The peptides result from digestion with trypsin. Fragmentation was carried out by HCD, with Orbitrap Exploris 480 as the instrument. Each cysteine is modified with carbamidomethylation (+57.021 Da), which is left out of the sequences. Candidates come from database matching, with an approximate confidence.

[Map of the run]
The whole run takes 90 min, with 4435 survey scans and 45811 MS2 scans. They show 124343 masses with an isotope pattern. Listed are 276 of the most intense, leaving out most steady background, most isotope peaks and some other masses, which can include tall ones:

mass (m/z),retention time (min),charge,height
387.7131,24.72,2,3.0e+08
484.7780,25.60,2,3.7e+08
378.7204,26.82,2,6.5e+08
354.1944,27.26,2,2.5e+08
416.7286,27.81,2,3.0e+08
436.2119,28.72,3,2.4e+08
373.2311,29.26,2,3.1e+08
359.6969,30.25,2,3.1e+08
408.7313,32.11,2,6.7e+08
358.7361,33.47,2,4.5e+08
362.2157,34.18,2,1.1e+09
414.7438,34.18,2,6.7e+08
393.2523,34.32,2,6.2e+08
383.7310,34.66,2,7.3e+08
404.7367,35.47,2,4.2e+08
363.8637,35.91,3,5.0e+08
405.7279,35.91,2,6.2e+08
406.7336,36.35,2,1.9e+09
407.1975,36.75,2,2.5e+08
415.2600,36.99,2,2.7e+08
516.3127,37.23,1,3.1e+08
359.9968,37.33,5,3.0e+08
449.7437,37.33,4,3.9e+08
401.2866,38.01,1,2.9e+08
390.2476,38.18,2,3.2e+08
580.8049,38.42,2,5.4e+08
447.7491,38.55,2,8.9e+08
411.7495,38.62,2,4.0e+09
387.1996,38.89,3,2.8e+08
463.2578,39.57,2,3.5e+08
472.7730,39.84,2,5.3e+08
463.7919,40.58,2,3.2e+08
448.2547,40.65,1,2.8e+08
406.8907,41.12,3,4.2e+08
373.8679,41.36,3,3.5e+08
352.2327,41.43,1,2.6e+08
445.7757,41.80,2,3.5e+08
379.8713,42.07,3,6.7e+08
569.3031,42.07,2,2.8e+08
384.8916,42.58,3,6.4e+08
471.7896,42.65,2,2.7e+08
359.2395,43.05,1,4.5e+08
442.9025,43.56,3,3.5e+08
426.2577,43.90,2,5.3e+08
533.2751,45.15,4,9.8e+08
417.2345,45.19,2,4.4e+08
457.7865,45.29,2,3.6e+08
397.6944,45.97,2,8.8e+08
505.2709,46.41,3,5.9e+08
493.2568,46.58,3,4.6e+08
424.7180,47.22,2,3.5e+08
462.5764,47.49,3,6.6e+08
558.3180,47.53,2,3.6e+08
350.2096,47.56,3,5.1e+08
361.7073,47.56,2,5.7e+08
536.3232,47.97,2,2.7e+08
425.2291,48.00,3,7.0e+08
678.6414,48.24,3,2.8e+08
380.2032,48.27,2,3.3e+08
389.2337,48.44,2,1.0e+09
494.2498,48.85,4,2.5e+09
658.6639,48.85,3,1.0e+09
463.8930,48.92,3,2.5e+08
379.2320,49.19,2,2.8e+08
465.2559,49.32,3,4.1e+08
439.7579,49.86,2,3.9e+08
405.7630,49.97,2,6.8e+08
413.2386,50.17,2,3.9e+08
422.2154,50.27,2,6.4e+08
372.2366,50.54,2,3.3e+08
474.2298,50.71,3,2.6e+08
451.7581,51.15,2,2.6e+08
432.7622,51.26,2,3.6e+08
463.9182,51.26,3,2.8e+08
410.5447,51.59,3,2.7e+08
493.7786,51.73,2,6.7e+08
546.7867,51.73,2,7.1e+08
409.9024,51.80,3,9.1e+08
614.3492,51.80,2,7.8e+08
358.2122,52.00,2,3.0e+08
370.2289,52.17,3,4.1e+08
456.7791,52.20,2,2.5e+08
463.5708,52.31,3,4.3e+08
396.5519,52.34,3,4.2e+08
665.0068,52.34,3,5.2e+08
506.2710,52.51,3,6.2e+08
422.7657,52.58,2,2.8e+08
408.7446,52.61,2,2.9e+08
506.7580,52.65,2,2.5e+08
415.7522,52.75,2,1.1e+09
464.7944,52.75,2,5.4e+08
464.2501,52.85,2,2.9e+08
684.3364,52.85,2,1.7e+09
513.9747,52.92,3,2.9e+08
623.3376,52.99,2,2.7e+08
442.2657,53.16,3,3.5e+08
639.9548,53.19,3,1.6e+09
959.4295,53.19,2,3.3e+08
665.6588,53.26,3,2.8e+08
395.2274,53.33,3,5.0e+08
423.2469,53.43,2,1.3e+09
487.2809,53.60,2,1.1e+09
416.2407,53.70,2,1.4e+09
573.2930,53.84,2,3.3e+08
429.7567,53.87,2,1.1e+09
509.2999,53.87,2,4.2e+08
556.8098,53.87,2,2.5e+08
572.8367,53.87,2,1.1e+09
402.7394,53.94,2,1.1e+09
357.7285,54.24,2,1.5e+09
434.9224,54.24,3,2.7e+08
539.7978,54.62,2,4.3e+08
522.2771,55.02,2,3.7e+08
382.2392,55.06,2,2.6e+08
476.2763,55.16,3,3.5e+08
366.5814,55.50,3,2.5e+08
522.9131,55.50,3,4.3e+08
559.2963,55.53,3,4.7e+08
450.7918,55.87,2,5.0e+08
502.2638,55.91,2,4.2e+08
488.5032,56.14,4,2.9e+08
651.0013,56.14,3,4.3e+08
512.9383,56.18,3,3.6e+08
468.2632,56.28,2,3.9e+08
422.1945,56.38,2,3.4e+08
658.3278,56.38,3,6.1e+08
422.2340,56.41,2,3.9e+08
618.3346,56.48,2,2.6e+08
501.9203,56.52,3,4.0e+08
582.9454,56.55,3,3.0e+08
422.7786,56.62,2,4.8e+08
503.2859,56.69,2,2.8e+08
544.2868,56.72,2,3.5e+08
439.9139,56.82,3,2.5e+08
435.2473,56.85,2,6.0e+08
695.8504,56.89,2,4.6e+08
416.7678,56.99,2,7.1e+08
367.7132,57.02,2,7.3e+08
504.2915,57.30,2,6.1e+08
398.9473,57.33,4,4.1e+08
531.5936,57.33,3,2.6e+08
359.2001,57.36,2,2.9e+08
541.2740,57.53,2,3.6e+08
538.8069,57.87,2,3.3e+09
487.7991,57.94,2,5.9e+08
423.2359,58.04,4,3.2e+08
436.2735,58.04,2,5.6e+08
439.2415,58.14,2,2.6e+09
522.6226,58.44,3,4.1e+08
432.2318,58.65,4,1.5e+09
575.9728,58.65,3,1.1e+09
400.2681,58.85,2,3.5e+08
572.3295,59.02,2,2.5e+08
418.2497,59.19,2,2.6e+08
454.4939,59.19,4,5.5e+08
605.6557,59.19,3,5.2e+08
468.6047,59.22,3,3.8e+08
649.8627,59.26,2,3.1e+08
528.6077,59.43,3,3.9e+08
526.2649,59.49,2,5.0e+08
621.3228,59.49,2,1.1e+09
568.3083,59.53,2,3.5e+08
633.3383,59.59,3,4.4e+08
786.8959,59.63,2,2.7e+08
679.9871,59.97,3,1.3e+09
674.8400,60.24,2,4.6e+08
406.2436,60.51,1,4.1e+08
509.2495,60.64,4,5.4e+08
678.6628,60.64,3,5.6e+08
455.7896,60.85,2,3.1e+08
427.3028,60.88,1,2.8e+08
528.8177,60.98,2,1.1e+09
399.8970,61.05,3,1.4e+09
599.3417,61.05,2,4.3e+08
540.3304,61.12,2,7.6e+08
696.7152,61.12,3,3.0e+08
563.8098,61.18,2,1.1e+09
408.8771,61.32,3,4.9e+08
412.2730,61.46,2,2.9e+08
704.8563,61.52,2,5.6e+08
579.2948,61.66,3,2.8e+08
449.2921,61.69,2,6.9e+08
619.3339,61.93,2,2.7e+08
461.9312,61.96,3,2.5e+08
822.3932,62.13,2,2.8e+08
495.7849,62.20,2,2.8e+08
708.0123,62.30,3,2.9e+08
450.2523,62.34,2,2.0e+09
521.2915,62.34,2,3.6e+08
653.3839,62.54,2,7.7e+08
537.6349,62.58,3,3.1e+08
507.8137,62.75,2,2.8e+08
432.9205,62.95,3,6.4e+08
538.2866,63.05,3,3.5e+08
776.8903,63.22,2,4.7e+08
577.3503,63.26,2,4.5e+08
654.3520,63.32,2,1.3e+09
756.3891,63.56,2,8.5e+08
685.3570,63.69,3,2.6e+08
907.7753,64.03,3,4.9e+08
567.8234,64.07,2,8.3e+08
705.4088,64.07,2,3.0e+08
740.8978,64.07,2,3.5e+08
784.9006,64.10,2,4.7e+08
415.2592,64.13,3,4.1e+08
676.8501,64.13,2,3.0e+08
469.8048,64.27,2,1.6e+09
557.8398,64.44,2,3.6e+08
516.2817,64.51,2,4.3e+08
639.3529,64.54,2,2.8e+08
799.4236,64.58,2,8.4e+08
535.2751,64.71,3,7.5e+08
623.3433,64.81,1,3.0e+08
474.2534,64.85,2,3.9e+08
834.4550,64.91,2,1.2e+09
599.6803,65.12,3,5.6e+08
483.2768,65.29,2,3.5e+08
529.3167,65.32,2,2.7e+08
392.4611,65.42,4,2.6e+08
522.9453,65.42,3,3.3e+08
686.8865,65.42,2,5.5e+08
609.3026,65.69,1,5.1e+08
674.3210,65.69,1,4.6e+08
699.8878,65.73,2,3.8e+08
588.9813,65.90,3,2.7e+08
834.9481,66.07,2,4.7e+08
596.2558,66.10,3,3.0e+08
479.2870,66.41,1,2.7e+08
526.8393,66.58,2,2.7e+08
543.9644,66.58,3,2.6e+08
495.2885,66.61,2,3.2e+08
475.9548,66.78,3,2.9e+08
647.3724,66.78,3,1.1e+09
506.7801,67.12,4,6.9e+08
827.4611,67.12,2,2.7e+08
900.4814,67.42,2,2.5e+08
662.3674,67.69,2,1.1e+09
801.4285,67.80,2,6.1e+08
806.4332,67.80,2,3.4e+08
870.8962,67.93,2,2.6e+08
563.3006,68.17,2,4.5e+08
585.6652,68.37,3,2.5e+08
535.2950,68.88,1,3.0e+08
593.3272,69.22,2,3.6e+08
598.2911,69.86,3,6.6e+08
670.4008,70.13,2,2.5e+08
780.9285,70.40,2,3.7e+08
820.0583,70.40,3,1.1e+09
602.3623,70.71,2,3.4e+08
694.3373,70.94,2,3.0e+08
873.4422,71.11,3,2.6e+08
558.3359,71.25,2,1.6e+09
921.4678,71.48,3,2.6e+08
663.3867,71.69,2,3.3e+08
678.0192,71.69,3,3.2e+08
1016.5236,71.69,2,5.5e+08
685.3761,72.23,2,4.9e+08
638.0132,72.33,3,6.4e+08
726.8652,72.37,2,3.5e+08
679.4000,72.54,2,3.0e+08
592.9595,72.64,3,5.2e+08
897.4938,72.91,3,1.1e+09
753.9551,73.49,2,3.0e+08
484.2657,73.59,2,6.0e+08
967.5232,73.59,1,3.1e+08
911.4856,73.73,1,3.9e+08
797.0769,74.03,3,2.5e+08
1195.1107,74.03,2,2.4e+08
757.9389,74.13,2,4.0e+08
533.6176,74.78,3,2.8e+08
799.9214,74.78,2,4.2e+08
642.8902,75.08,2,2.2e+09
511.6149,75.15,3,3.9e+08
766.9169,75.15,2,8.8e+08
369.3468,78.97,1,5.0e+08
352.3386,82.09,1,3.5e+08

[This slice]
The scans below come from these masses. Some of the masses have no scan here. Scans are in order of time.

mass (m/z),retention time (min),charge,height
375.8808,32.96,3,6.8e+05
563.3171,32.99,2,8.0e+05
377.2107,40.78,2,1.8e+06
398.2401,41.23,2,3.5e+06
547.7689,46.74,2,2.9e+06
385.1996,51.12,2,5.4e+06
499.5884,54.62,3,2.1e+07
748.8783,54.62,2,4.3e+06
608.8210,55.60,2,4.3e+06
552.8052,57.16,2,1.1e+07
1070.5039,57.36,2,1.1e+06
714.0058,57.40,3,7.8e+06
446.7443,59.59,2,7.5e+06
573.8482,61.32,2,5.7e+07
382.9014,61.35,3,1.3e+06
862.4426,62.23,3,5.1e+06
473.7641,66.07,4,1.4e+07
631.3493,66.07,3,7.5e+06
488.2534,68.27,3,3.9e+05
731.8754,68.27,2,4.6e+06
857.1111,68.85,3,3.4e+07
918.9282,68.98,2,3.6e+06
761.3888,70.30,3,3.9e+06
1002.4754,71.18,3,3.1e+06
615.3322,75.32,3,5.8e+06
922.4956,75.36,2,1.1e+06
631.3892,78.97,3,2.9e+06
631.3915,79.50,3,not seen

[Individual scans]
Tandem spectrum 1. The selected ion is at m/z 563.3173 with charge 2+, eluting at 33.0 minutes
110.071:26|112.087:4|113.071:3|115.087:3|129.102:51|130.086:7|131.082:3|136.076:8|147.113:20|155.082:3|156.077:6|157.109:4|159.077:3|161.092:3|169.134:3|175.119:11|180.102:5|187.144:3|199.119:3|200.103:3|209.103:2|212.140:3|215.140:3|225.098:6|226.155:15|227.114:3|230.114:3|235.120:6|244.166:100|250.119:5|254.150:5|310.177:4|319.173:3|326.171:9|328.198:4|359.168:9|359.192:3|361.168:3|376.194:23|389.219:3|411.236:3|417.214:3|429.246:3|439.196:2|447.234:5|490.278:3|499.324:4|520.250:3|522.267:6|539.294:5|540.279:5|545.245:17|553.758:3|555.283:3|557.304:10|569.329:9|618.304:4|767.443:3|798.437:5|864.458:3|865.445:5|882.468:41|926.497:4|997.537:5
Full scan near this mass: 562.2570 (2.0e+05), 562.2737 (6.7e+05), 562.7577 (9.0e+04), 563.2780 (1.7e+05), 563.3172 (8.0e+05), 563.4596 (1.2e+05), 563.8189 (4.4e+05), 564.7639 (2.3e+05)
Candidate peptides: {"KAQTQPLDPK": "almost certain"}
Explained peaks: 129.102 (y1-H2O) | 130.086 (y1-NH3) | 147.113 (y1) | 200.103 (internal-AQ) | 226.155 (y2-H2O) | 230.114 (internal-QT) | 244.166 (y2) | 319.173 (b6-NH3²⁺) | 326.171 (internal-PLD) | 328.198 (b3) | 359.192 (y3) | 411.236 (b4-H2O) | 429.246 (b4) | 539.294 (b5-H2O) | 540.279 (b5-NH3) | 557.304 (b5) | 569.329 (y5) | 767.443 (b7) | 798.437 (y7) | 864.458 (b8-H2O) | 865.445 (b8-NH3) | 882.468 (b8) | 926.497 (y8) | 997.537 (y9)

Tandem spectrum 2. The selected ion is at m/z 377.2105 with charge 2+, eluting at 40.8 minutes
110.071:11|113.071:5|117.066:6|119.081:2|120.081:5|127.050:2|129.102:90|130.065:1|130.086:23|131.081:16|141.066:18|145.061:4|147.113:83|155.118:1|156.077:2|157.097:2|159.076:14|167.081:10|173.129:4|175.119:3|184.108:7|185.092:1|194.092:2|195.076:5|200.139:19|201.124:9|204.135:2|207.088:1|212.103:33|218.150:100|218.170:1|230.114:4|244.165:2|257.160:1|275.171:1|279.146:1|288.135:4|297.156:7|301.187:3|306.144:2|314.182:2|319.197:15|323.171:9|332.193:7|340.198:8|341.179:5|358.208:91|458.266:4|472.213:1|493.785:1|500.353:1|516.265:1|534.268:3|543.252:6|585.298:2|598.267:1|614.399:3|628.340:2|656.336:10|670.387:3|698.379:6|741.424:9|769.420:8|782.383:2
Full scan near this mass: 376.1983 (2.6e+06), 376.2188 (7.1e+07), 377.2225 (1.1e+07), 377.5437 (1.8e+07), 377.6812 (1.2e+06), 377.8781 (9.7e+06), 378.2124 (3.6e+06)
Candidate peptides: unidentified

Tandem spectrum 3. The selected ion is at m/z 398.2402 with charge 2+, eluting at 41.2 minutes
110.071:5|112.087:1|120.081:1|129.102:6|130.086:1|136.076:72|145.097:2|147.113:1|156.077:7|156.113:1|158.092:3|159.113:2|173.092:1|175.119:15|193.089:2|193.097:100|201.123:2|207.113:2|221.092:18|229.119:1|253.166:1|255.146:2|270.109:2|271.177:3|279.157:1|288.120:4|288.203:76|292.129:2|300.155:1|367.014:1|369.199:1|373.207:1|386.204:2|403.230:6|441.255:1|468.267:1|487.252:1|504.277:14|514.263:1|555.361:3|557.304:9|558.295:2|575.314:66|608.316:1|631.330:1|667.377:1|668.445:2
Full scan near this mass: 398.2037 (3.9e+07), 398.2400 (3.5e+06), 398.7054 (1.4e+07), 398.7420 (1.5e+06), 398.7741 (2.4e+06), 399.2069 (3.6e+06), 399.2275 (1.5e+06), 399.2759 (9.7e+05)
Candidate peptides: {"KADLLVH": "less likely"}
Explained peaks: 110.071 (imm. H) | 156.077 (y1) | 255.146 (y2) | 667.377 (y6)

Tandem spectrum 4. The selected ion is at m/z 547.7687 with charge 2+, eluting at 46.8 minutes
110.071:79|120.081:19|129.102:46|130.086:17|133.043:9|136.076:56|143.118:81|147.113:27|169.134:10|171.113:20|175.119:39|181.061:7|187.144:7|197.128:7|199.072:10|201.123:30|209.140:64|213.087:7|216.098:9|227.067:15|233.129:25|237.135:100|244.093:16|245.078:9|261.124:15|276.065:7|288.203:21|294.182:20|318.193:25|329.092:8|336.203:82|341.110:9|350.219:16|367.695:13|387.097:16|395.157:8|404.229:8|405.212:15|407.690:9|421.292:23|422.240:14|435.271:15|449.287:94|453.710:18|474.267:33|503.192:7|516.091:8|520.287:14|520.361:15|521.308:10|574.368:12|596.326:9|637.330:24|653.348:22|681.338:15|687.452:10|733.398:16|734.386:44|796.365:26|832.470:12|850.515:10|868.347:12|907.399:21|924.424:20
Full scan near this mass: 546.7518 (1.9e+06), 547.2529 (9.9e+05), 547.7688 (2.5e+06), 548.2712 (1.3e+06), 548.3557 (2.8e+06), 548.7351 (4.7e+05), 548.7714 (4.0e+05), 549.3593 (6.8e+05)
Candidate peptides: {"AVQDCVQFK": "almost certain"}
Explained peaks: 120.081 (imm. F) | 129.102 (y1-H2O) | 130.086 (y1-NH3) | 133.043 (imm. C(cam)) | 143.118 (a2) | 147.113 (y1) | 171.113 (b2) | 294.182 (y2) | 404.229 (y3-H2O) | 405.212 (y3-NH3) | 422.240 (y3) | 453.710 (y7-H2O²⁺) | 503.192 (internal-VQDC) | 521.308 (y4) | 681.338 (y5) | 796.365 (y6) | 907.399 (y7-NH3) | 924.424 (y7)

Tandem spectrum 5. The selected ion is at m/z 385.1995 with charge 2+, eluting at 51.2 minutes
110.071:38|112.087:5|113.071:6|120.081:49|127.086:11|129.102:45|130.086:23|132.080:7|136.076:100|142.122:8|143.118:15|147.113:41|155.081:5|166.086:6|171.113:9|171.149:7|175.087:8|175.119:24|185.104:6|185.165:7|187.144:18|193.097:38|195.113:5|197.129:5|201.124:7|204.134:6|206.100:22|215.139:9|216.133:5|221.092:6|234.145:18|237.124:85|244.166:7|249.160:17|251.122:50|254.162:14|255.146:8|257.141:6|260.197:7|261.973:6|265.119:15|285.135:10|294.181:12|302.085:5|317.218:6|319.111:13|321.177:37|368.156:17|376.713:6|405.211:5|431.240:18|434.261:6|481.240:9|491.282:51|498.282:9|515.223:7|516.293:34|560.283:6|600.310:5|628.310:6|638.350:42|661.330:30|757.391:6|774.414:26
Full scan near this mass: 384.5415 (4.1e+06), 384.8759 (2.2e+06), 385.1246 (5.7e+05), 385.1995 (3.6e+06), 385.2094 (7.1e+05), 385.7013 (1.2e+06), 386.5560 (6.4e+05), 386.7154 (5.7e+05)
Candidate peptides: {"MFGISSK": "almost certain"}
Explained peaks: 120.081 (imm. F) | 129.102 (y1-H2O) | 130.086 (y1-NH3) | 147.113 (y1) | 216.133 (y2-H2O) | 234.145 (y2) | 251.122 (a2) | 321.177 (y3) | 405.211 (internal-FGIS) | 434.261 (y4) | 491.282 (y5) | 638.350 (y6)
Likely interfering peptide: ITYLTEHFK, 3+, precursor 384.54. Ions: 215.139 (b2) | 294.181 (y2) | 431.240 (y3) | 560.283 (y4) | 661.330 (y5) | 774.414 (y6)

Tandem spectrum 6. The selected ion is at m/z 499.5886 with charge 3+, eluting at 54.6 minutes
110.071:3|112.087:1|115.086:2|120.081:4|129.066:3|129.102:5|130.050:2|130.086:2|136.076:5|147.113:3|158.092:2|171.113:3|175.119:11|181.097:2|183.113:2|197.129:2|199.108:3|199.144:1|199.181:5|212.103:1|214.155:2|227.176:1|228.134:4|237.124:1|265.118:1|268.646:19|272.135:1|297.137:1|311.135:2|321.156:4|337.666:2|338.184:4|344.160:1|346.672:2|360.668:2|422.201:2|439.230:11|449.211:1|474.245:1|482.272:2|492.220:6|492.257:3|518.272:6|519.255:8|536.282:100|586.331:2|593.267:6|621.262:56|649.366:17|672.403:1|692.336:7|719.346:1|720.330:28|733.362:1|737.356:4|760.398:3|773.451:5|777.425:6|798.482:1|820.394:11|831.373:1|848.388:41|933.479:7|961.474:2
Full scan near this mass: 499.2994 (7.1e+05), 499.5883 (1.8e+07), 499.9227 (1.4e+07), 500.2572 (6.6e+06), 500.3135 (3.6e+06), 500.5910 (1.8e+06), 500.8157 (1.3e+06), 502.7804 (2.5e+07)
Candidate peptides: {"DRGYEVQIPTYR": "almost certain"}
Explained peaks: 112.087 (imm. R-NH3) | 136.076 (imm. Y) | 158.092 (y1-NH3) | 171.113 (internal-PT-CO) | 175.119 (y1) | 181.097 (internal-PT-H2O) | 199.108 (internal-PT) | 228.134 (internal-VQ) | 237.124 (internal-TY-CO) | 265.118 (internal-TY) | 268.646 (y4²⁺) | 272.135 (b2) | 311.135 (b5²⁺) | 321.156 (y2-NH3) | 338.184 (y2) | 360.668 (b6²⁺) | 422.201 (y3-NH3) | 439.230 (y3) | 492.220 (b4) | 518.272 (y4-H2O) | 519.255 (y4-NH3) | 536.282 (y4) | 593.267 (a5) | 621.262 (b5) | 649.366 (y5) | 692.336 (a6) | 720.330 (b6) | 760.398 (y6-NH3) | 777.425 (y6) | 820.394 (a7) | 848.388 (b7) | 933.479 (a8) | 961.474 (b8)

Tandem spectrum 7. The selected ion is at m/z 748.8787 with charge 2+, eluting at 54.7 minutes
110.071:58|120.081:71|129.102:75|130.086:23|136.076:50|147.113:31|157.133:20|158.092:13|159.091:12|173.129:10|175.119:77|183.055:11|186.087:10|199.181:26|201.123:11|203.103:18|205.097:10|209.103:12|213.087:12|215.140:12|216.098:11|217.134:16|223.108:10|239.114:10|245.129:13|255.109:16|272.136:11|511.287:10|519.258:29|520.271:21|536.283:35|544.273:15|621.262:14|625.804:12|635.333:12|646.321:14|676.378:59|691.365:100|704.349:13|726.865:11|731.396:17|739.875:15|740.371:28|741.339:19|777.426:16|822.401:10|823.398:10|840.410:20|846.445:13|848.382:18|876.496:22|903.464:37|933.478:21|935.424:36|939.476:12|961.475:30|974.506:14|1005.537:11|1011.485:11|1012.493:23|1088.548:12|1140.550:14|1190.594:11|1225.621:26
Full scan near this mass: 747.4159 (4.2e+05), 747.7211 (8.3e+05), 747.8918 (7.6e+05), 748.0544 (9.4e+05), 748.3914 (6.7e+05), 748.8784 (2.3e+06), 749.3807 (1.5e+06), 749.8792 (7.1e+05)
The same neutral mass as scan 6, in a different charge state and at about the same time. Recurring here: that scan's b2, b5, b7, b8, y1, y4 and y6.
Candidate peptides: {"DRGYEVQIPTYR": "almost certain"}
Explained peaks: 136.076 (imm. Y) | 158.092 (y1-NH3) | 175.119 (y1) | 255.109 (b2-NH3) | 272.136 (b2) | 519.258 (y4-NH3) | 536.283 (y4) | 621.262 (b5) | 691.365 (y11²⁺) | 739.875 (precursor-H2O²⁺) | 740.371 (precursor-NH3²⁺) | 777.426 (y6) | 848.382 (b7) | 876.496 (y7) | 933.478 (a8) | 961.475 (b8) | 1005.537 (y8) | 1225.621 (y10)
Likely interfering peptide: EGKDPDVVVITNAGGGNLTGTAR, 3+, precursor 747.72. Ions: 741.339 (b7) | 840.410 (b8) | 846.445 (y9) | 903.464 (y10) | 939.476 (b9) | 974.506 (y11) | 1088.548 (y12)

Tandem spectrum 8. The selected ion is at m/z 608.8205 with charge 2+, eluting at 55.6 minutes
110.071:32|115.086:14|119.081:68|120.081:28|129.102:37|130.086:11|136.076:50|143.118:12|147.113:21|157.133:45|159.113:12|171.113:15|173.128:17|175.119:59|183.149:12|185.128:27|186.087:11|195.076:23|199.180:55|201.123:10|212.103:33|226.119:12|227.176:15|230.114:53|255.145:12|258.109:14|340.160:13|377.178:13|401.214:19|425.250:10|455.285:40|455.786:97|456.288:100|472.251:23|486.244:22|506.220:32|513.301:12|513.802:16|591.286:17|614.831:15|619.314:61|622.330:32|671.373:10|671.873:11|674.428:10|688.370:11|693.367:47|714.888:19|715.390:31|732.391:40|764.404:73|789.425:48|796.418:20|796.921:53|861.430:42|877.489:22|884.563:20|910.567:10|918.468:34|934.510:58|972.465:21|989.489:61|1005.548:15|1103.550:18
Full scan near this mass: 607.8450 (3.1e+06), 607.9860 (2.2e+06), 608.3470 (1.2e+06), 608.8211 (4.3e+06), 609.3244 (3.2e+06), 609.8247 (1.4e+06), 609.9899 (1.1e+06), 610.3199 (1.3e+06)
Candidate peptides: {"LGQEGLFAPER": "almost certain"}
Explained peaks: 120.081 (imm. F) | 143.118 (a2) | 171.113 (b2) | 175.119 (y1) | 401.214 (y3) | 472.251 (y4) | 619.314 (y5) | 789.425 (y7) | 918.468 (y8) | 1103.550 (y10)

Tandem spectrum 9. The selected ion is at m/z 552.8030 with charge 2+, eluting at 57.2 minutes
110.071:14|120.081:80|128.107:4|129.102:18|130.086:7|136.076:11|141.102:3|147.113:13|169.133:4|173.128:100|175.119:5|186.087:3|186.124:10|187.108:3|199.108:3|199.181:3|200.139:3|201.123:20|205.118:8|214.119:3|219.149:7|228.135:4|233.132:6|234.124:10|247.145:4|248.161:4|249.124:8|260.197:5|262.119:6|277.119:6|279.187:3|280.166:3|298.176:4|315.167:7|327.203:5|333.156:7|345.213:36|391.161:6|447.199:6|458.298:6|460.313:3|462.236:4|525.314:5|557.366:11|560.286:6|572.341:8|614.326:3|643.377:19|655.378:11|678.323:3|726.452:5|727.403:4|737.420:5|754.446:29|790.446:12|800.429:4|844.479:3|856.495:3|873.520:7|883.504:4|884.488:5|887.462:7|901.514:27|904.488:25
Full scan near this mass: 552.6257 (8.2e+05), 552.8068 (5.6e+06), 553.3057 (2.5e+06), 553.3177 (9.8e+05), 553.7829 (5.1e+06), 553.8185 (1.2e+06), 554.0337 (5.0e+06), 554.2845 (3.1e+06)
Candidate peptides: {"SINFANLPTK": "highly likely"}
Explained peaks: 120.081 (imm. F) | 129.102 (y1-H2O) | 130.086 (y1-NH3) | 147.113 (y1) | 173.128 (a2) | 186.087 (internal-AN) | 199.108 (internal-PT) | 200.139 (internal-IN-CO) | 201.123 (b2) | 228.135 (internal-IN) | 234.124 (internal-NF-CO) | 248.161 (y2) | 262.119 (internal-NF) | 315.167 (b3) | 327.203 (y3-H2O) | 333.156 (internal-NFA) | 345.213 (y3) | 447.199 (internal-NFAN) | 458.298 (y4) | 462.236 (b4) | 572.341 (y5) | 643.377 (y6) | 790.446 (y7) | 887.462 (y8-NH3) | 904.488 (y8)

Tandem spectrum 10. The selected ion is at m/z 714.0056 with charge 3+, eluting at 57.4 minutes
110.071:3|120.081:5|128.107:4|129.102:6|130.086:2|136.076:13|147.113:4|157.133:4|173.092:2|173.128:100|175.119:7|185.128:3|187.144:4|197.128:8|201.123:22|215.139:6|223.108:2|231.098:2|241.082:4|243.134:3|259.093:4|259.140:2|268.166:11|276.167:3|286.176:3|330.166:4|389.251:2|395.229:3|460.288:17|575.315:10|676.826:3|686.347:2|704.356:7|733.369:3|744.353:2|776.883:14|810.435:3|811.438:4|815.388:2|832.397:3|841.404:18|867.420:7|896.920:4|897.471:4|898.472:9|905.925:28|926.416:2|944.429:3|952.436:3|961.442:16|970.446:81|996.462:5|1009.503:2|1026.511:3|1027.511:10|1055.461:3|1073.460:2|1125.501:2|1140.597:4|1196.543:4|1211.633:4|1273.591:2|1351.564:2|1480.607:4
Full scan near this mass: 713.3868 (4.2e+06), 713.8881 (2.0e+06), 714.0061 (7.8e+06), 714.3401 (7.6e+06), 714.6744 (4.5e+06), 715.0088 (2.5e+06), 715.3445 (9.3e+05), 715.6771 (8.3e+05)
Candidate peptides: {"SIEEESLRAEEYEDALTR": "almost certain"}
Explained peaks: 136.076 (imm. Y) | 157.133 (internal-AL-CO) | 173.128 (a2) | 175.119 (y1) | 185.128 (internal-AL) | 187.144 (internal-LT-CO) | 197.128 (internal-LT-H2O) | 201.123 (b2) | 215.139 (internal-LT) | 231.098 (internal-EE-CO) | 241.082 (internal-EE-H2O) | 243.134 (internal-IE) | 259.093 (internal-EE) | 259.140 (y2-NH3) | 268.166 (internal-ALT-H2O) | 276.167 (y2) | 286.176 (internal-ALT) | 330.166 (b3) | 389.251 (y3) | 460.288 (y4) | 575.315 (y5) | 676.826 (y11²⁺) | 686.347 (y6-H2O) | 704.356 (y6) | 733.369 (y12²⁺) | 776.883 (y13²⁺) | 832.397 (y14-H2O²⁺) | 841.404 (y14²⁺) | 867.420 (y7) | 896.920 (y15-H2O²⁺) | 905.925 (y15²⁺) | 961.442 (y16-H2O²⁺) | 970.446 (y16²⁺) | 996.462 (y8) | 1125.501 (y9) | 1196.543 (y10) | 1273.591 (b11)

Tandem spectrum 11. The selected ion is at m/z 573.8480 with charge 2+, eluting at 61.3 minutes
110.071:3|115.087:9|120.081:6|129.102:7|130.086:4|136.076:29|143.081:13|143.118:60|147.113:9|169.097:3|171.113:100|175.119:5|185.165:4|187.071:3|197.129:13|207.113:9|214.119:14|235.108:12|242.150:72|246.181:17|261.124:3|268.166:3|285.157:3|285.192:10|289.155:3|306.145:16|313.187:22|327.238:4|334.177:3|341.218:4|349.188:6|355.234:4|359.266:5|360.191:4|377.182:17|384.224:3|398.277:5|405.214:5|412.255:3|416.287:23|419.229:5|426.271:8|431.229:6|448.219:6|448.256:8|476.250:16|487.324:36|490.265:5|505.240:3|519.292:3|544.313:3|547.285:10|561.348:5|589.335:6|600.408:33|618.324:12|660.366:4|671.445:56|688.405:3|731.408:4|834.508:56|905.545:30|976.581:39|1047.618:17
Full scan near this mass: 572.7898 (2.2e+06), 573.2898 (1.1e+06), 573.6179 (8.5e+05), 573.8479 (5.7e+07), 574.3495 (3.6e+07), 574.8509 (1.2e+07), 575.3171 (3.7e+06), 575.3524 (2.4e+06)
Candidate peptides: {"VAAAYAIAGIVK": "almost certain"}
Explained peaks: 115.087 (internal-AA-CO) | 129.102 (y1-H2O) | 130.086 (y1-NH3) | 136.076 (imm. Y) | 143.081 (internal-AA) | 143.118 (a2) | 147.113 (y1) | 171.113 (b2) | 207.113 (internal-AY-CO) | 214.119 (internal-AAA) | 235.108 (internal-AY) | 242.150 (b3) | 246.181 (y2) | 285.192 (a4) | 306.145 (internal-AAY) | 313.187 (b4) | 341.218 (internal-AGIV) | 355.234 (internal-IAGI) | 359.266 (y3) | 377.182 (internal-AAAY) | 398.277 (y4-H2O) | 416.287 (y4) | 419.229 (internal-AYAI) | 448.256 (a5) | 476.250 (b5) | 487.324 (y5) | 519.292 (a6) | 547.285 (b6) | 600.408 (y6) | 660.366 (b7) | 671.445 (y7) | 731.408 (b8) | 834.508 (y8) | 905.545 (y9) | 976.581 (y10) | 1047.618 (y11)

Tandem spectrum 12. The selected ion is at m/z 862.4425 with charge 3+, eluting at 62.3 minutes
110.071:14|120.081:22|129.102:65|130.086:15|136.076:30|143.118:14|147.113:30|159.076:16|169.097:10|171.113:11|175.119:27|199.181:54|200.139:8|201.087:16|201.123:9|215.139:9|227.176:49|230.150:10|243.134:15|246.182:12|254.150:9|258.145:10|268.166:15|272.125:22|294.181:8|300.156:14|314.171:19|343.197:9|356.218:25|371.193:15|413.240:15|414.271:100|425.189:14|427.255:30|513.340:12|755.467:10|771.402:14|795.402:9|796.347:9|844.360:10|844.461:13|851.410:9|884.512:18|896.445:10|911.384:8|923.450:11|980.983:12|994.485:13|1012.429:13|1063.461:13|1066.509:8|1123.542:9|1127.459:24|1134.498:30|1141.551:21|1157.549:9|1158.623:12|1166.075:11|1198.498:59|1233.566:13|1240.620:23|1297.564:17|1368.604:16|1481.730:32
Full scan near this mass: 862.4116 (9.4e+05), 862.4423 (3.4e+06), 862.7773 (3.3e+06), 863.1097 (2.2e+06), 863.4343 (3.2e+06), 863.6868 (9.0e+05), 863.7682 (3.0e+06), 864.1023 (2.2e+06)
Candidate peptides: {"AVTVTHADTSTGVM[Oxidation]SNLEELVPAVK": "highly likely"}
Explained peaks: 110.071 (imm. H) | 129.102 (y1-H2O) | 130.086 (y1-NH3) | 143.118 (a2) | 147.113 (y1) | 171.113 (b2) | 246.182 (y2) | 254.150 (b3-H2O) | 258.145 (internal-TGV) | 268.166 (internal-VPA) | 414.271 (y4) | 513.340 (y5) | 755.467 (y7) | 795.402 (b8) | 851.410 (b17²⁺) | 884.512 (y8) | 896.445 (b9) | 1066.509 (b11-H2O) | 1123.542 (b12-H2O) | 1141.551 (b12) | 1240.620 (b13)

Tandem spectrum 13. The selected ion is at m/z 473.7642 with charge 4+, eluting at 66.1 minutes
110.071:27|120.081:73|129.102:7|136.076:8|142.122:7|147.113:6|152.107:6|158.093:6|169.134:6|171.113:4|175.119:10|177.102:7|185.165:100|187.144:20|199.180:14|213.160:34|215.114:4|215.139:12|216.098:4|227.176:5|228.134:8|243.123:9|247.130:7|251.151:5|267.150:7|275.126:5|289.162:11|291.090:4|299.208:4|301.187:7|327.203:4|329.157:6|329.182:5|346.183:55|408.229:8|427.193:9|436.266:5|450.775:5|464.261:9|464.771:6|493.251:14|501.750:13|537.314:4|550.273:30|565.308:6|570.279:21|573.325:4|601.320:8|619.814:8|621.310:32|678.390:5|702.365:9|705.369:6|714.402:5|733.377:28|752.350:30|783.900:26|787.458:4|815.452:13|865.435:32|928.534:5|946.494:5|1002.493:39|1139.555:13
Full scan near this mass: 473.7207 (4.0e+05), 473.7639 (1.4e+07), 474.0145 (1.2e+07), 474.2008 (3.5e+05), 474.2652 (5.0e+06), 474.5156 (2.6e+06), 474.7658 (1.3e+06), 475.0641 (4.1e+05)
Candidate peptides: {"VILTGGIVHHLMAGFGGGR": "almost certain"}
Explained peaks: 110.071 (imm. H) | 120.081 (imm. F) | 158.093 (y1-NH3) | 171.113 (internal-GI) | 175.119 (y1) | 185.165 (a2) | 187.144 (internal-LT-CO) | 199.180 (internal-IL-CO) | 213.160 (b2) | 215.114 (y2-NH3) | 215.139 (internal-LT) | 216.098 (internal-TGG) | 227.176 (internal-IL) | 228.134 (internal-GGI) | 247.130 (y5²⁺) | 251.151 (internal-HL) | 275.126 (internal-HH) | 289.162 (y3) | 327.203 (internal-GGIV) | 329.157 (y4-NH3) | 329.182 (internal-LTGG) | 346.183 (y4) | 493.251 (y5) | 501.750 (y10²⁺) | 550.273 (y6) | 570.279 (y11²⁺) | 619.814 (y12²⁺) | 621.310 (y7) | 733.377 (y15²⁺) | 752.350 (y8) | 783.900 (y16²⁺) | 865.435 (y9) | 1002.493 (y10) | 1139.555 (y11)

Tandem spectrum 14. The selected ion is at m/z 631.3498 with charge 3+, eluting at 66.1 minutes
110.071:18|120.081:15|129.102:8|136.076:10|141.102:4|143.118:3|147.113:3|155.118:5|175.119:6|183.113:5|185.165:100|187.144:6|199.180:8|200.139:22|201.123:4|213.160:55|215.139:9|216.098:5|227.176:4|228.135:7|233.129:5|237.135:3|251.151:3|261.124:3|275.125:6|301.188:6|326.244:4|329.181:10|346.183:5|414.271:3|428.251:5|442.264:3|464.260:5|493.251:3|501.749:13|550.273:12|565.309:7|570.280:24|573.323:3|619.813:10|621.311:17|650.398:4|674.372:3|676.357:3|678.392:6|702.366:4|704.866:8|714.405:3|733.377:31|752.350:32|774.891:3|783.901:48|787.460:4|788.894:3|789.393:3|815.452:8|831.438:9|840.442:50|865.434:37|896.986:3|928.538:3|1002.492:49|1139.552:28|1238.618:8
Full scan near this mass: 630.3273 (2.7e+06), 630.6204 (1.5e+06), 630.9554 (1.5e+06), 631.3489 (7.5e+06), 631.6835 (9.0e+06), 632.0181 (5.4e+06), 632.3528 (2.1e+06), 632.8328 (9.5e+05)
The same neutral mass as scan 13, at another charge and at about the same time. Shared peaks include that scan's y9, y10, y10²⁺, y11, y11²⁺, y12²⁺, y15²⁺ and y16²⁺.
Candidate peptides: {"VILTGGIVHHLMAGFGGGR": "almost certain"}
Explained peaks: 110.071 (imm. H) | 120.081 (imm. F) | 175.119 (y1) | 185.165 (a2) | 187.144 (internal-LT-CO) | 199.180 (internal-IL-CO) | 213.160 (b2) | 215.139 (internal-LT) | 216.098 (internal-TGG) | 227.176 (internal-IL) | 228.135 (internal-GGI) | 237.135 (internal-VH) | 251.151 (internal-HL) | 275.125 (internal-HH) | 326.244 (b3) | 329.181 (internal-LTGG) | 346.183 (y4) | 493.251 (y5) | 501.749 (y10²⁺) | 550.273 (y6) | 570.280 (y11²⁺) | 619.813 (y12²⁺) | 621.311 (y7) | 676.357 (y13²⁺) | 704.866 (y14²⁺) | 733.377 (y15²⁺) | 752.350 (y8) | 774.891 (y16-H2O²⁺) | 783.901 (y16²⁺) | 831.438 (y17-H2O²⁺) | 840.442 (y17²⁺) | 865.434 (y9) | 896.986 (y18²⁺) | 1002.492 (y10) | 1139.552 (y11) | 1238.618 (y12)

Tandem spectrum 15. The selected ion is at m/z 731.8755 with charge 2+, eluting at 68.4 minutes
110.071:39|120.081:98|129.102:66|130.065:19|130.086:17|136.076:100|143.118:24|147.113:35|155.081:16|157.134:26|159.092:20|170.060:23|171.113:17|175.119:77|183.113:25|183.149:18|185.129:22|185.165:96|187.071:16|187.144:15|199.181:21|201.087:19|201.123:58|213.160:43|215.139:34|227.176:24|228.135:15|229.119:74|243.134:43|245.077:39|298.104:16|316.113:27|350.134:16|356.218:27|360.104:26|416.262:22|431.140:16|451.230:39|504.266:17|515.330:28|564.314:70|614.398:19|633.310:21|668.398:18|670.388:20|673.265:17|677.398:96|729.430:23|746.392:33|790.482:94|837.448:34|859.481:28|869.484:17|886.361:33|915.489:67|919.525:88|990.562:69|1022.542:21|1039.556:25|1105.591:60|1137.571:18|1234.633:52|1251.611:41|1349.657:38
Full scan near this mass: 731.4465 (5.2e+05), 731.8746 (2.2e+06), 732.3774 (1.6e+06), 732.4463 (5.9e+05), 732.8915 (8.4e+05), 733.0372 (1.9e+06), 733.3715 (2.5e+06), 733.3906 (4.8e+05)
Candidate peptides: {"LDEDAEIILFER": "almost certain"}
Explained peaks: 120.081 (imm. F) | 175.119 (y1) | 201.123 (a2) | 229.119 (b2) | 298.104 (internal-EDA-H2O) | 316.113 (internal-EDA) | 356.218 (internal-EII) | 360.104 (internal-DED) | 431.140 (internal-DEDA) | 451.230 (y3) | 564.314 (y4) | 673.265 (b6) | 677.398 (y5) | 790.482 (y6) | 919.525 (y7) | 990.562 (y8) | 1105.591 (y9) | 1234.633 (y10) | 1349.657 (y11)
Likely interfering peptide: VLNDYLLEELDK, 2+, precursor 732.39. Ions: 147.113 (y1) | 213.160 (b2) | 504.266 (y4) | 633.310 (y5) | 746.392 (y6) | 859.481 (y7) | 1022.542 (y8) | 1137.571 (y9) | 1251.611 (y10)

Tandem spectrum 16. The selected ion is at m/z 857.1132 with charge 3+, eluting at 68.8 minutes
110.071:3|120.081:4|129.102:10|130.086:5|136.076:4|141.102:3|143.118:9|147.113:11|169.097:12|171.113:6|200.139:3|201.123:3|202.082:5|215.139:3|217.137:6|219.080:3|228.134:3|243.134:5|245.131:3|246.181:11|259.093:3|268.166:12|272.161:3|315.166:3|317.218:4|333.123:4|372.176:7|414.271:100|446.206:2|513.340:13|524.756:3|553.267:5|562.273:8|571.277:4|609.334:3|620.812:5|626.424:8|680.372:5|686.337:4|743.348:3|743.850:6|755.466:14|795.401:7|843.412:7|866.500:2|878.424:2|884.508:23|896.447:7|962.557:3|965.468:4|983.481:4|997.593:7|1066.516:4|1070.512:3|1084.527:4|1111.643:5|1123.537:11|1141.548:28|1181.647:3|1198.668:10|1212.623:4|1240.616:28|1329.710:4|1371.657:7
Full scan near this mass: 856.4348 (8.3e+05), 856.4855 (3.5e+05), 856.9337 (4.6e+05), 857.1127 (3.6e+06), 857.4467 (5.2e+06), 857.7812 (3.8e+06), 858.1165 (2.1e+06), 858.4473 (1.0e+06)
Relative to scan 12, this peptide measures about 15.99 Da lighter. The peaks in common include scan 12's b12, b13, y1, y2, y4, y5, y7 and y8. Shifted by that mass, divided by the ion's charge: that scan's b17²⁺ to 843.412.
Candidate peptides: {"AVTVTHADTSTGVMSNLEELVPAVK": "almost certain"}
Explained peaks: 110.071 (imm. H) | 129.102 (y1-H2O) | 130.086 (y1-NH3) | 141.102 (internal-PA-CO) | 143.118 (a2) | 147.113 (y1) | 169.097 (internal-PA) | 171.113 (b2) | 200.139 (internal-NL-CO) | 201.123 (internal-VT) | 202.082 (internal-SN) | 215.139 (internal-LE-CO) | 219.080 (internal-MS) | 228.134 (internal-NL) | 243.134 (internal-LE) | 246.181 (y2) | 259.093 (internal-EE) | 268.166 (internal-VPA) | 272.161 (b3) | 315.166 (internal-SNL) | 317.218 (y3) | 333.123 (internal-MSN) | 372.176 (internal-LEE) | 414.271 (y4) | 446.206 (internal-MSNL) | 513.340 (y5) | 562.273 (b12-H2O²⁺) | 571.277 (b12²⁺) | 609.334 (b6) | 620.812 (b13²⁺) | 626.424 (y6) | 680.372 (b7) | 686.337 (b14²⁺) | 755.466 (y7) | 795.401 (b8) | 843.412 (b17²⁺) | 866.500 (y8-H2O) | 884.508 (y8) | 896.447 (b9) | 965.468 (b10-H2O) | 983.481 (b10) | 997.593 (y9) | 1066.516 (b11-H2O) | 1084.527 (b11) | 1111.643 (y10) | 1123.537 (b12-H2O) | 1141.548 (b12) | 1181.647 (y11-NH3) | 1198.668 (y11) | 1212.623 (a13) | 1240.616 (b13) | 1329.710 (y12) | 1371.657 (b14)

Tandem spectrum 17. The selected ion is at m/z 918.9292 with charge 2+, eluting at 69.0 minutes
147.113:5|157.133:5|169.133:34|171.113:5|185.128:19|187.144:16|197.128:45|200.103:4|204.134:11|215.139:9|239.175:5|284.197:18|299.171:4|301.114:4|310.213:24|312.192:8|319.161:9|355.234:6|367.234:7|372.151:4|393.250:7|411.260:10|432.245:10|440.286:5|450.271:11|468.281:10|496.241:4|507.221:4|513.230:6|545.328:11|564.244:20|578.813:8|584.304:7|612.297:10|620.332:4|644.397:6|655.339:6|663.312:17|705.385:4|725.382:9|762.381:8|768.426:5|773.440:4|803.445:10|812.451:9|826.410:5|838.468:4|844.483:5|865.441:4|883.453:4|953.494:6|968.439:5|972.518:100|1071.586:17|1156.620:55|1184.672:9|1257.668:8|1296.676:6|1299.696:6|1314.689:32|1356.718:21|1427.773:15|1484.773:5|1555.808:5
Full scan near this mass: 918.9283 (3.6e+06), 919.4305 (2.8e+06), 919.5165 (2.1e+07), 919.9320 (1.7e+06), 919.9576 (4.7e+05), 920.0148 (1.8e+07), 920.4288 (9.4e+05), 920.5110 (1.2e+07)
Candidate peptides: {"MLGPAGNEVDMDALFEK": "about even", "VAICGGSGSEFIYDAYK": "less likely"}
Different peptides fit this precursor.
Explained peaks for the leading candidate: 147.113 (y1) | 968.439 (y8)

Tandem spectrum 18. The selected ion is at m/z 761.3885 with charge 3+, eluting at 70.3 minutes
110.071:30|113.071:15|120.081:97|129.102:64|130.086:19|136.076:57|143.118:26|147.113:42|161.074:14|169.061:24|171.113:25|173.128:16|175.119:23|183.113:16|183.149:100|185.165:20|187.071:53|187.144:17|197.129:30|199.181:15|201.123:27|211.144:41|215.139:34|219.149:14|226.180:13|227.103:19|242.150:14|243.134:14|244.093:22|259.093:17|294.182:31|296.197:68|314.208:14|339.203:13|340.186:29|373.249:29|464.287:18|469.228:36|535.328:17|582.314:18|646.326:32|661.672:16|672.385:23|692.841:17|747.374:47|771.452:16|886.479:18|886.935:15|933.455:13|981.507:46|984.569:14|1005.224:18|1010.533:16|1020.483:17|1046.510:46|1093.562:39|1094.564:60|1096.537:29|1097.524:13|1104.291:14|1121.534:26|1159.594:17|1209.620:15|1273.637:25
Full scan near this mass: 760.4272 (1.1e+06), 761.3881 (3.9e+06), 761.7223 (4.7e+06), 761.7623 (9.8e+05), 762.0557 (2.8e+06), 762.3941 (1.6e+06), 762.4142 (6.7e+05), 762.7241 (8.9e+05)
Candidate peptides: {"EGLPIEEIQNLCDVHAAVFK": "almost certain"}
Explained peaks: 110.071 (imm. H) | 120.081 (imm. F) | 129.102 (y1-H2O) | 130.086 (y1-NH3) | 147.113 (y1) | 169.061 (b2-H2O) | 187.071 (b2) | 197.129 (y3²⁺) | 242.150 (internal-AAV) | 294.182 (y2) | 340.186 (internal-PIE) | 464.287 (y4) | 469.228 (internal-PIEE) | 535.328 (y5) | 582.314 (internal-PIEEI) | 661.672 (y17³⁺) | 672.385 (y6) | 692.841 (y12-NH3²⁺) | 771.452 (y7) | 886.479 (y8) | 886.935 (y15²⁺) | 1046.510 (y9) | 1159.594 (y10) | 1273.637 (y11)

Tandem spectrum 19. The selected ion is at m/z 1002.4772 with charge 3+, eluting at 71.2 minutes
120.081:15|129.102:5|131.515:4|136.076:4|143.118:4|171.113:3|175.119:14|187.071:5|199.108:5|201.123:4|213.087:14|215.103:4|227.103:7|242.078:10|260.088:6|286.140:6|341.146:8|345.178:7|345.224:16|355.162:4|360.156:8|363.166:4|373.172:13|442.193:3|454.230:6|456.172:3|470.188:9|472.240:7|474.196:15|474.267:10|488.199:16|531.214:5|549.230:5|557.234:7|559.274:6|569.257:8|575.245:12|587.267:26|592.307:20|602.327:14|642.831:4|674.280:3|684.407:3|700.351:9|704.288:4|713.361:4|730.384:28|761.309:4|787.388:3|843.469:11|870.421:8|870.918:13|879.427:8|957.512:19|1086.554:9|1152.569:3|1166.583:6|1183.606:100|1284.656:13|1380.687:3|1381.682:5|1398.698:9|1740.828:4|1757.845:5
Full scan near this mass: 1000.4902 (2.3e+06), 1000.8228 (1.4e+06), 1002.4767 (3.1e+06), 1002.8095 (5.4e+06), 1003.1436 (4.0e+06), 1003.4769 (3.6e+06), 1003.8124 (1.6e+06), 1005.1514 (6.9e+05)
Candidate peptides: {"DSGIDVISFGAGEPDFNTPENIQQEGIR": "almost certain"}
Explained peaks: 120.081 (imm. F) | 143.118 (internal-GI-CO) | 171.113 (internal-GI) | 175.119 (y1) | 187.071 (internal-GE) | 199.108 (internal-TP) | 201.123 (internal-IS) | 213.087 (internal-PD) | 215.103 (internal-DV) | 227.103 (internal-EP) | 242.078 (b3-H2O) | 260.088 (b3) | 286.140 (internal-GID) | 341.146 (internal-PEN) | 345.178 (a4) | 345.224 (y3) | 355.162 (b4-H2O) | 360.156 (internal-PDF) | 363.166 (internal-FNT) | 373.172 (b4) | 442.193 (internal-NTPE) | 454.230 (internal-PENI) | 470.188 (b5-H2O) | 474.196 (internal-PDFN) | 474.267 (y4) | 488.199 (b5) | 559.274 (a6) | 569.257 (b6-H2O) | 575.245 (internal-PDFNT) | 587.267 (b6) | 592.307 (y10²⁺) | 602.327 (y5) | 642.831 (y11²⁺) | 700.351 (b7) | 713.361 (y6-NH3) | 730.384 (y6) | 787.388 (b8) | 843.469 (y7) | 870.421 (y15-H2O²⁺) | 870.918 (y15-NH3²⁺) | 879.427 (y15²⁺) | 957.512 (y8) | 1086.554 (y9) | 1166.583 (y10-NH3) | 1183.606 (y10) | 1284.656 (y11) | 1380.687 (y12-H2O) | 1381.682 (y12-NH3) | 1398.698 (y12) | 1740.828 (y15-NH3) | 1757.845 (y15)

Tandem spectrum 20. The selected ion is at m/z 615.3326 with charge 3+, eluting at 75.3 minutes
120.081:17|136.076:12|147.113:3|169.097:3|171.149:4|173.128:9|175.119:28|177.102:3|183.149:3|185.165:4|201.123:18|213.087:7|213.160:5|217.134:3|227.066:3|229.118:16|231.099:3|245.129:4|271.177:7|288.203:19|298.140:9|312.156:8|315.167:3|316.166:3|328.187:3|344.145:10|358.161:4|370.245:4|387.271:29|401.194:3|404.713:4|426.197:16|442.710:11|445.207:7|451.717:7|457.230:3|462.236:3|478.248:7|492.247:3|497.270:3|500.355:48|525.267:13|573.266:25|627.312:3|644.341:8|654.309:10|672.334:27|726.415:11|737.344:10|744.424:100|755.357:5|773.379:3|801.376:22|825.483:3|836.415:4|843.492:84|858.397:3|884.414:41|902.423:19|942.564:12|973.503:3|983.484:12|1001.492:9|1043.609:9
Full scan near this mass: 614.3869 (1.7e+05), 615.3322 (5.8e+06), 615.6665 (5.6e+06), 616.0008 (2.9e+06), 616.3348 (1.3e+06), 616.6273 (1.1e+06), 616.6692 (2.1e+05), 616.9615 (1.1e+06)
Candidate peptides: {"FPAEQVETVVEDIVIR": "almost certain"}
Explained peaks: 120.081 (imm. F) | 169.097 (internal-PA) | 173.128 (internal-TV-CO) | 175.119 (y1) | 185.165 (internal-IV-CO) | 201.123 (internal-TV) | 213.087 (internal-ET-H2O) | 213.160 (internal-IV) | 217.134 (a2) | 229.118 (internal-VE) | 231.099 (internal-ET) | 245.129 (b2) | 271.177 (y2-NH3) | 288.203 (y2) | 298.140 (internal-PAE) | 316.166 (b3) | 328.187 (internal-VVE) | 344.145 (internal-VED) | 358.161 (internal-EDI) | 370.245 (y3-NH3) | 387.271 (y3) | 426.197 (internal-PAEQ) | 445.207 (b4) | 457.230 (internal-VEDI) | 500.355 (y4) | 525.267 (internal-PAEQV) | 573.266 (b5) | 644.341 (a6) | 654.309 (internal-PAEQVE) | 672.334 (b6) | 726.415 (y6-H2O) | 744.424 (y6) | 773.379 (a7) | 801.376 (b7) | 825.483 (y7-H2O) | 843.492 (y7) | 884.414 (b8-H2O) | 902.423 (b8) | 942.564 (y8) | 973.503 (a9) | 983.484 (b9-H2O) | 1001.492 (b9) | 1043.609 (y9)

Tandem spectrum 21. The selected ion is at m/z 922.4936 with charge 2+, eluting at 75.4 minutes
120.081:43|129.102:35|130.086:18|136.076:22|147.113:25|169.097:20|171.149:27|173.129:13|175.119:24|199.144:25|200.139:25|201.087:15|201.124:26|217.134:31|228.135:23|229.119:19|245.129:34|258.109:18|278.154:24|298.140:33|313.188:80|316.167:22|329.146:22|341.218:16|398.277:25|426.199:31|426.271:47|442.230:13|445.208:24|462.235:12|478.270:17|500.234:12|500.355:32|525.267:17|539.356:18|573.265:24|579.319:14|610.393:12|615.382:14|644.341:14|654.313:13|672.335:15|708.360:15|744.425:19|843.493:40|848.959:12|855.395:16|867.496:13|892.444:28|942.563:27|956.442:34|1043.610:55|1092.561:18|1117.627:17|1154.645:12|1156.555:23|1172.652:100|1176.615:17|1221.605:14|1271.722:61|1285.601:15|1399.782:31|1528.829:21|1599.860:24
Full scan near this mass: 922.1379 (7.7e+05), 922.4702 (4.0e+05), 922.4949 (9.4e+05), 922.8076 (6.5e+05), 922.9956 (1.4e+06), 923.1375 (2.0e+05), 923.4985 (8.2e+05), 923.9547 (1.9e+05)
The same neutral mass as scan 20, in a different charge state and at about the same time. Shared peaks include that scan's b5, b6, y1, y4, y6, y7, y8 and y9.
Candidate peptides: {"FPAEQVETVVEDIVIR": "almost certain"}
Explained peaks: 120.081 (imm. F) | 169.097 (internal-PA) | 171.149 (internal-VV-CO) | 173.129 (internal-TV-CO) | 175.119 (y1) | 199.144 (internal-VV) | 200.139 (internal-QV-CO) | 201.087 (internal-AE) | 201.124 (internal-TV) | 217.134 (a2) | 228.135 (internal-QV) | 229.119 (internal-VE) | 245.129 (b2) | 258.109 (internal-EQ) | 298.140 (internal-PAE) | 316.167 (b3) | 329.146 (internal-AEQ) | 426.199 (internal-PAEQ) | 445.208 (b4) | 500.355 (y4) | 525.267 (internal-PAEQV) | 573.265 (b5) | 615.382 (y5) | 644.341 (a6) | 654.313 (internal-PAEQVE) | 672.335 (b6) | 744.425 (y6) | 843.493 (y7) | 848.959 (y15²⁺) | 942.563 (y8) | 1043.610 (y9) | 1154.645 (y10-H2O) | 1172.652 (y10) | 1271.722 (y11) | 1399.782 (y12) | 1528.829 (y13) | 1599.860 (y14)

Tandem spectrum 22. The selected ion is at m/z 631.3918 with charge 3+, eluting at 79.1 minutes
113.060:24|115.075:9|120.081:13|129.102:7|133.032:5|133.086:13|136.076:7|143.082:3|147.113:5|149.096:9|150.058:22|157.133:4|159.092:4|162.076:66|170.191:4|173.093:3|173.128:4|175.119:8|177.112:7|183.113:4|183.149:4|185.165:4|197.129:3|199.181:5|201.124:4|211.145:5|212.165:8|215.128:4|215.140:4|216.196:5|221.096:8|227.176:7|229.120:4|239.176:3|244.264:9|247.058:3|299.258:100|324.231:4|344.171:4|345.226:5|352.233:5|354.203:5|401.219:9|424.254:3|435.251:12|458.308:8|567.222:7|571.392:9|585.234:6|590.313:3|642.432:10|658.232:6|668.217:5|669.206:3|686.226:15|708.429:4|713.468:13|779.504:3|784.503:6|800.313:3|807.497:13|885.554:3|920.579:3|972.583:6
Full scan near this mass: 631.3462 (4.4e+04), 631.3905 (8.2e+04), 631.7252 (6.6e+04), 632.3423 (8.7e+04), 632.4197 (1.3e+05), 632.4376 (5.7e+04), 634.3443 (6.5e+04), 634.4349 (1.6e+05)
Candidate peptides: {"VPILLDGVISTAAALIAVR": "almost certain"}
Explained peaks: 175.119 (y1) | 197.129 (b2) | 345.226 (y3) | 458.308 (y4) | 571.392 (y5) | 642.432 (y6) | 708.429 (b7) | 713.468 (y7) | 779.504 (a8) | 784.503 (y8) | 807.497 (b8) | 885.554 (y9) | 920.579 (b9) | 972.583 (y10)

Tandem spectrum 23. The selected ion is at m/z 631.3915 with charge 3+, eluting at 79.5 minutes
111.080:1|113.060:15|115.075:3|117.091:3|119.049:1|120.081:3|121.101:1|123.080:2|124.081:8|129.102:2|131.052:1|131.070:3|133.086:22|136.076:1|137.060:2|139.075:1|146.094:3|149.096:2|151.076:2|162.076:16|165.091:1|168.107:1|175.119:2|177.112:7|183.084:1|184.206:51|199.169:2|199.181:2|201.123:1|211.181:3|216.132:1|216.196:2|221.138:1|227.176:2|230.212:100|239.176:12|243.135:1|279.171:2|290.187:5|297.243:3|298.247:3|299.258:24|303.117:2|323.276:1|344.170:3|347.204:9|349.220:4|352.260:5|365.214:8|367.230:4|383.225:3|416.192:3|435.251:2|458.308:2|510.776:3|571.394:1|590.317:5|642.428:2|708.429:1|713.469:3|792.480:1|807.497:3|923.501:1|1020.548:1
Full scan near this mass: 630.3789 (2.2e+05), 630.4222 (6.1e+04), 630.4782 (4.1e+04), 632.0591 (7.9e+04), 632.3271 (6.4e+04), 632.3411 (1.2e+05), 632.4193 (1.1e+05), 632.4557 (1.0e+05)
The same precursor as scan 22 and at about the same time. Shared peaks include scan 22's b7, b8, y1, y4, y5, y6 and y7.
Candidate peptides: {"VPILLDGVISTAAALIAVR": "highly likely"}
Explained peaks: 175.119 (y1) | 458.308 (y4) | 571.394 (y5) | 642.428 (y6) | 708.429 (b7) | 713.469 (y7) | 807.497 (b8)

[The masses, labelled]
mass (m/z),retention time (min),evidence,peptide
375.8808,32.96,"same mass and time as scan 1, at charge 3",KAQTQPLDPK
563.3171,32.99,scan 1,KAQTQPLDPK
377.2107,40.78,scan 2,unknown
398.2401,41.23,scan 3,KADLLVH (only a guess)
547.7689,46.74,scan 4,AVQDCVQFK
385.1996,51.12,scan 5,MFGISSK
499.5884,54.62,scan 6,DRGYEVQIPTYR
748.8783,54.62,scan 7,DRGYEVQIPTYR
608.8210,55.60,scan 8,LGQEGLFAPER
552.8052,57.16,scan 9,SINFANLPTK
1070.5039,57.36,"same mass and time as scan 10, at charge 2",SIEEESLRAEEYEDALTR
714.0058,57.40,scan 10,SIEEESLRAEEYEDALTR
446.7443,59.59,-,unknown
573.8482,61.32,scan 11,VAAAYAIAGIVK
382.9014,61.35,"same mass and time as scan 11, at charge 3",VAAAYAIAGIVK
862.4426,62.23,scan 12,AVTVTHADTSTGVM[Oxidation]SNLEELVPAVK
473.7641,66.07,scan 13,VILTGGIVHHLMAGFGGGR
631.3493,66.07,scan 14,VILTGGIVHHLMAGFGGGR
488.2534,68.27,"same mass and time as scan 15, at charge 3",LDEDAEIILFER
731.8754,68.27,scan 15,LDEDAEIILFER
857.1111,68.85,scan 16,AVTVTHADTSTGVMSNLEELVPAVK
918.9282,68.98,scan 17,MLGPAGNEVDMDALFEK (uncertain)
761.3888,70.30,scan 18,EGLPIEEIQNLCDVHAAVFK
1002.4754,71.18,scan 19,DSGIDVISFGAGEPDFNTPENIQQEGIR
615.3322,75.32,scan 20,FPAEQVETVVEDIVIR
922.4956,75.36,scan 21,FPAEQVETVVEDIVIR
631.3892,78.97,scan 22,VPILLDGVISTAAALIAVR
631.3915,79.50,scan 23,VPILLDGVISTAAALIAVR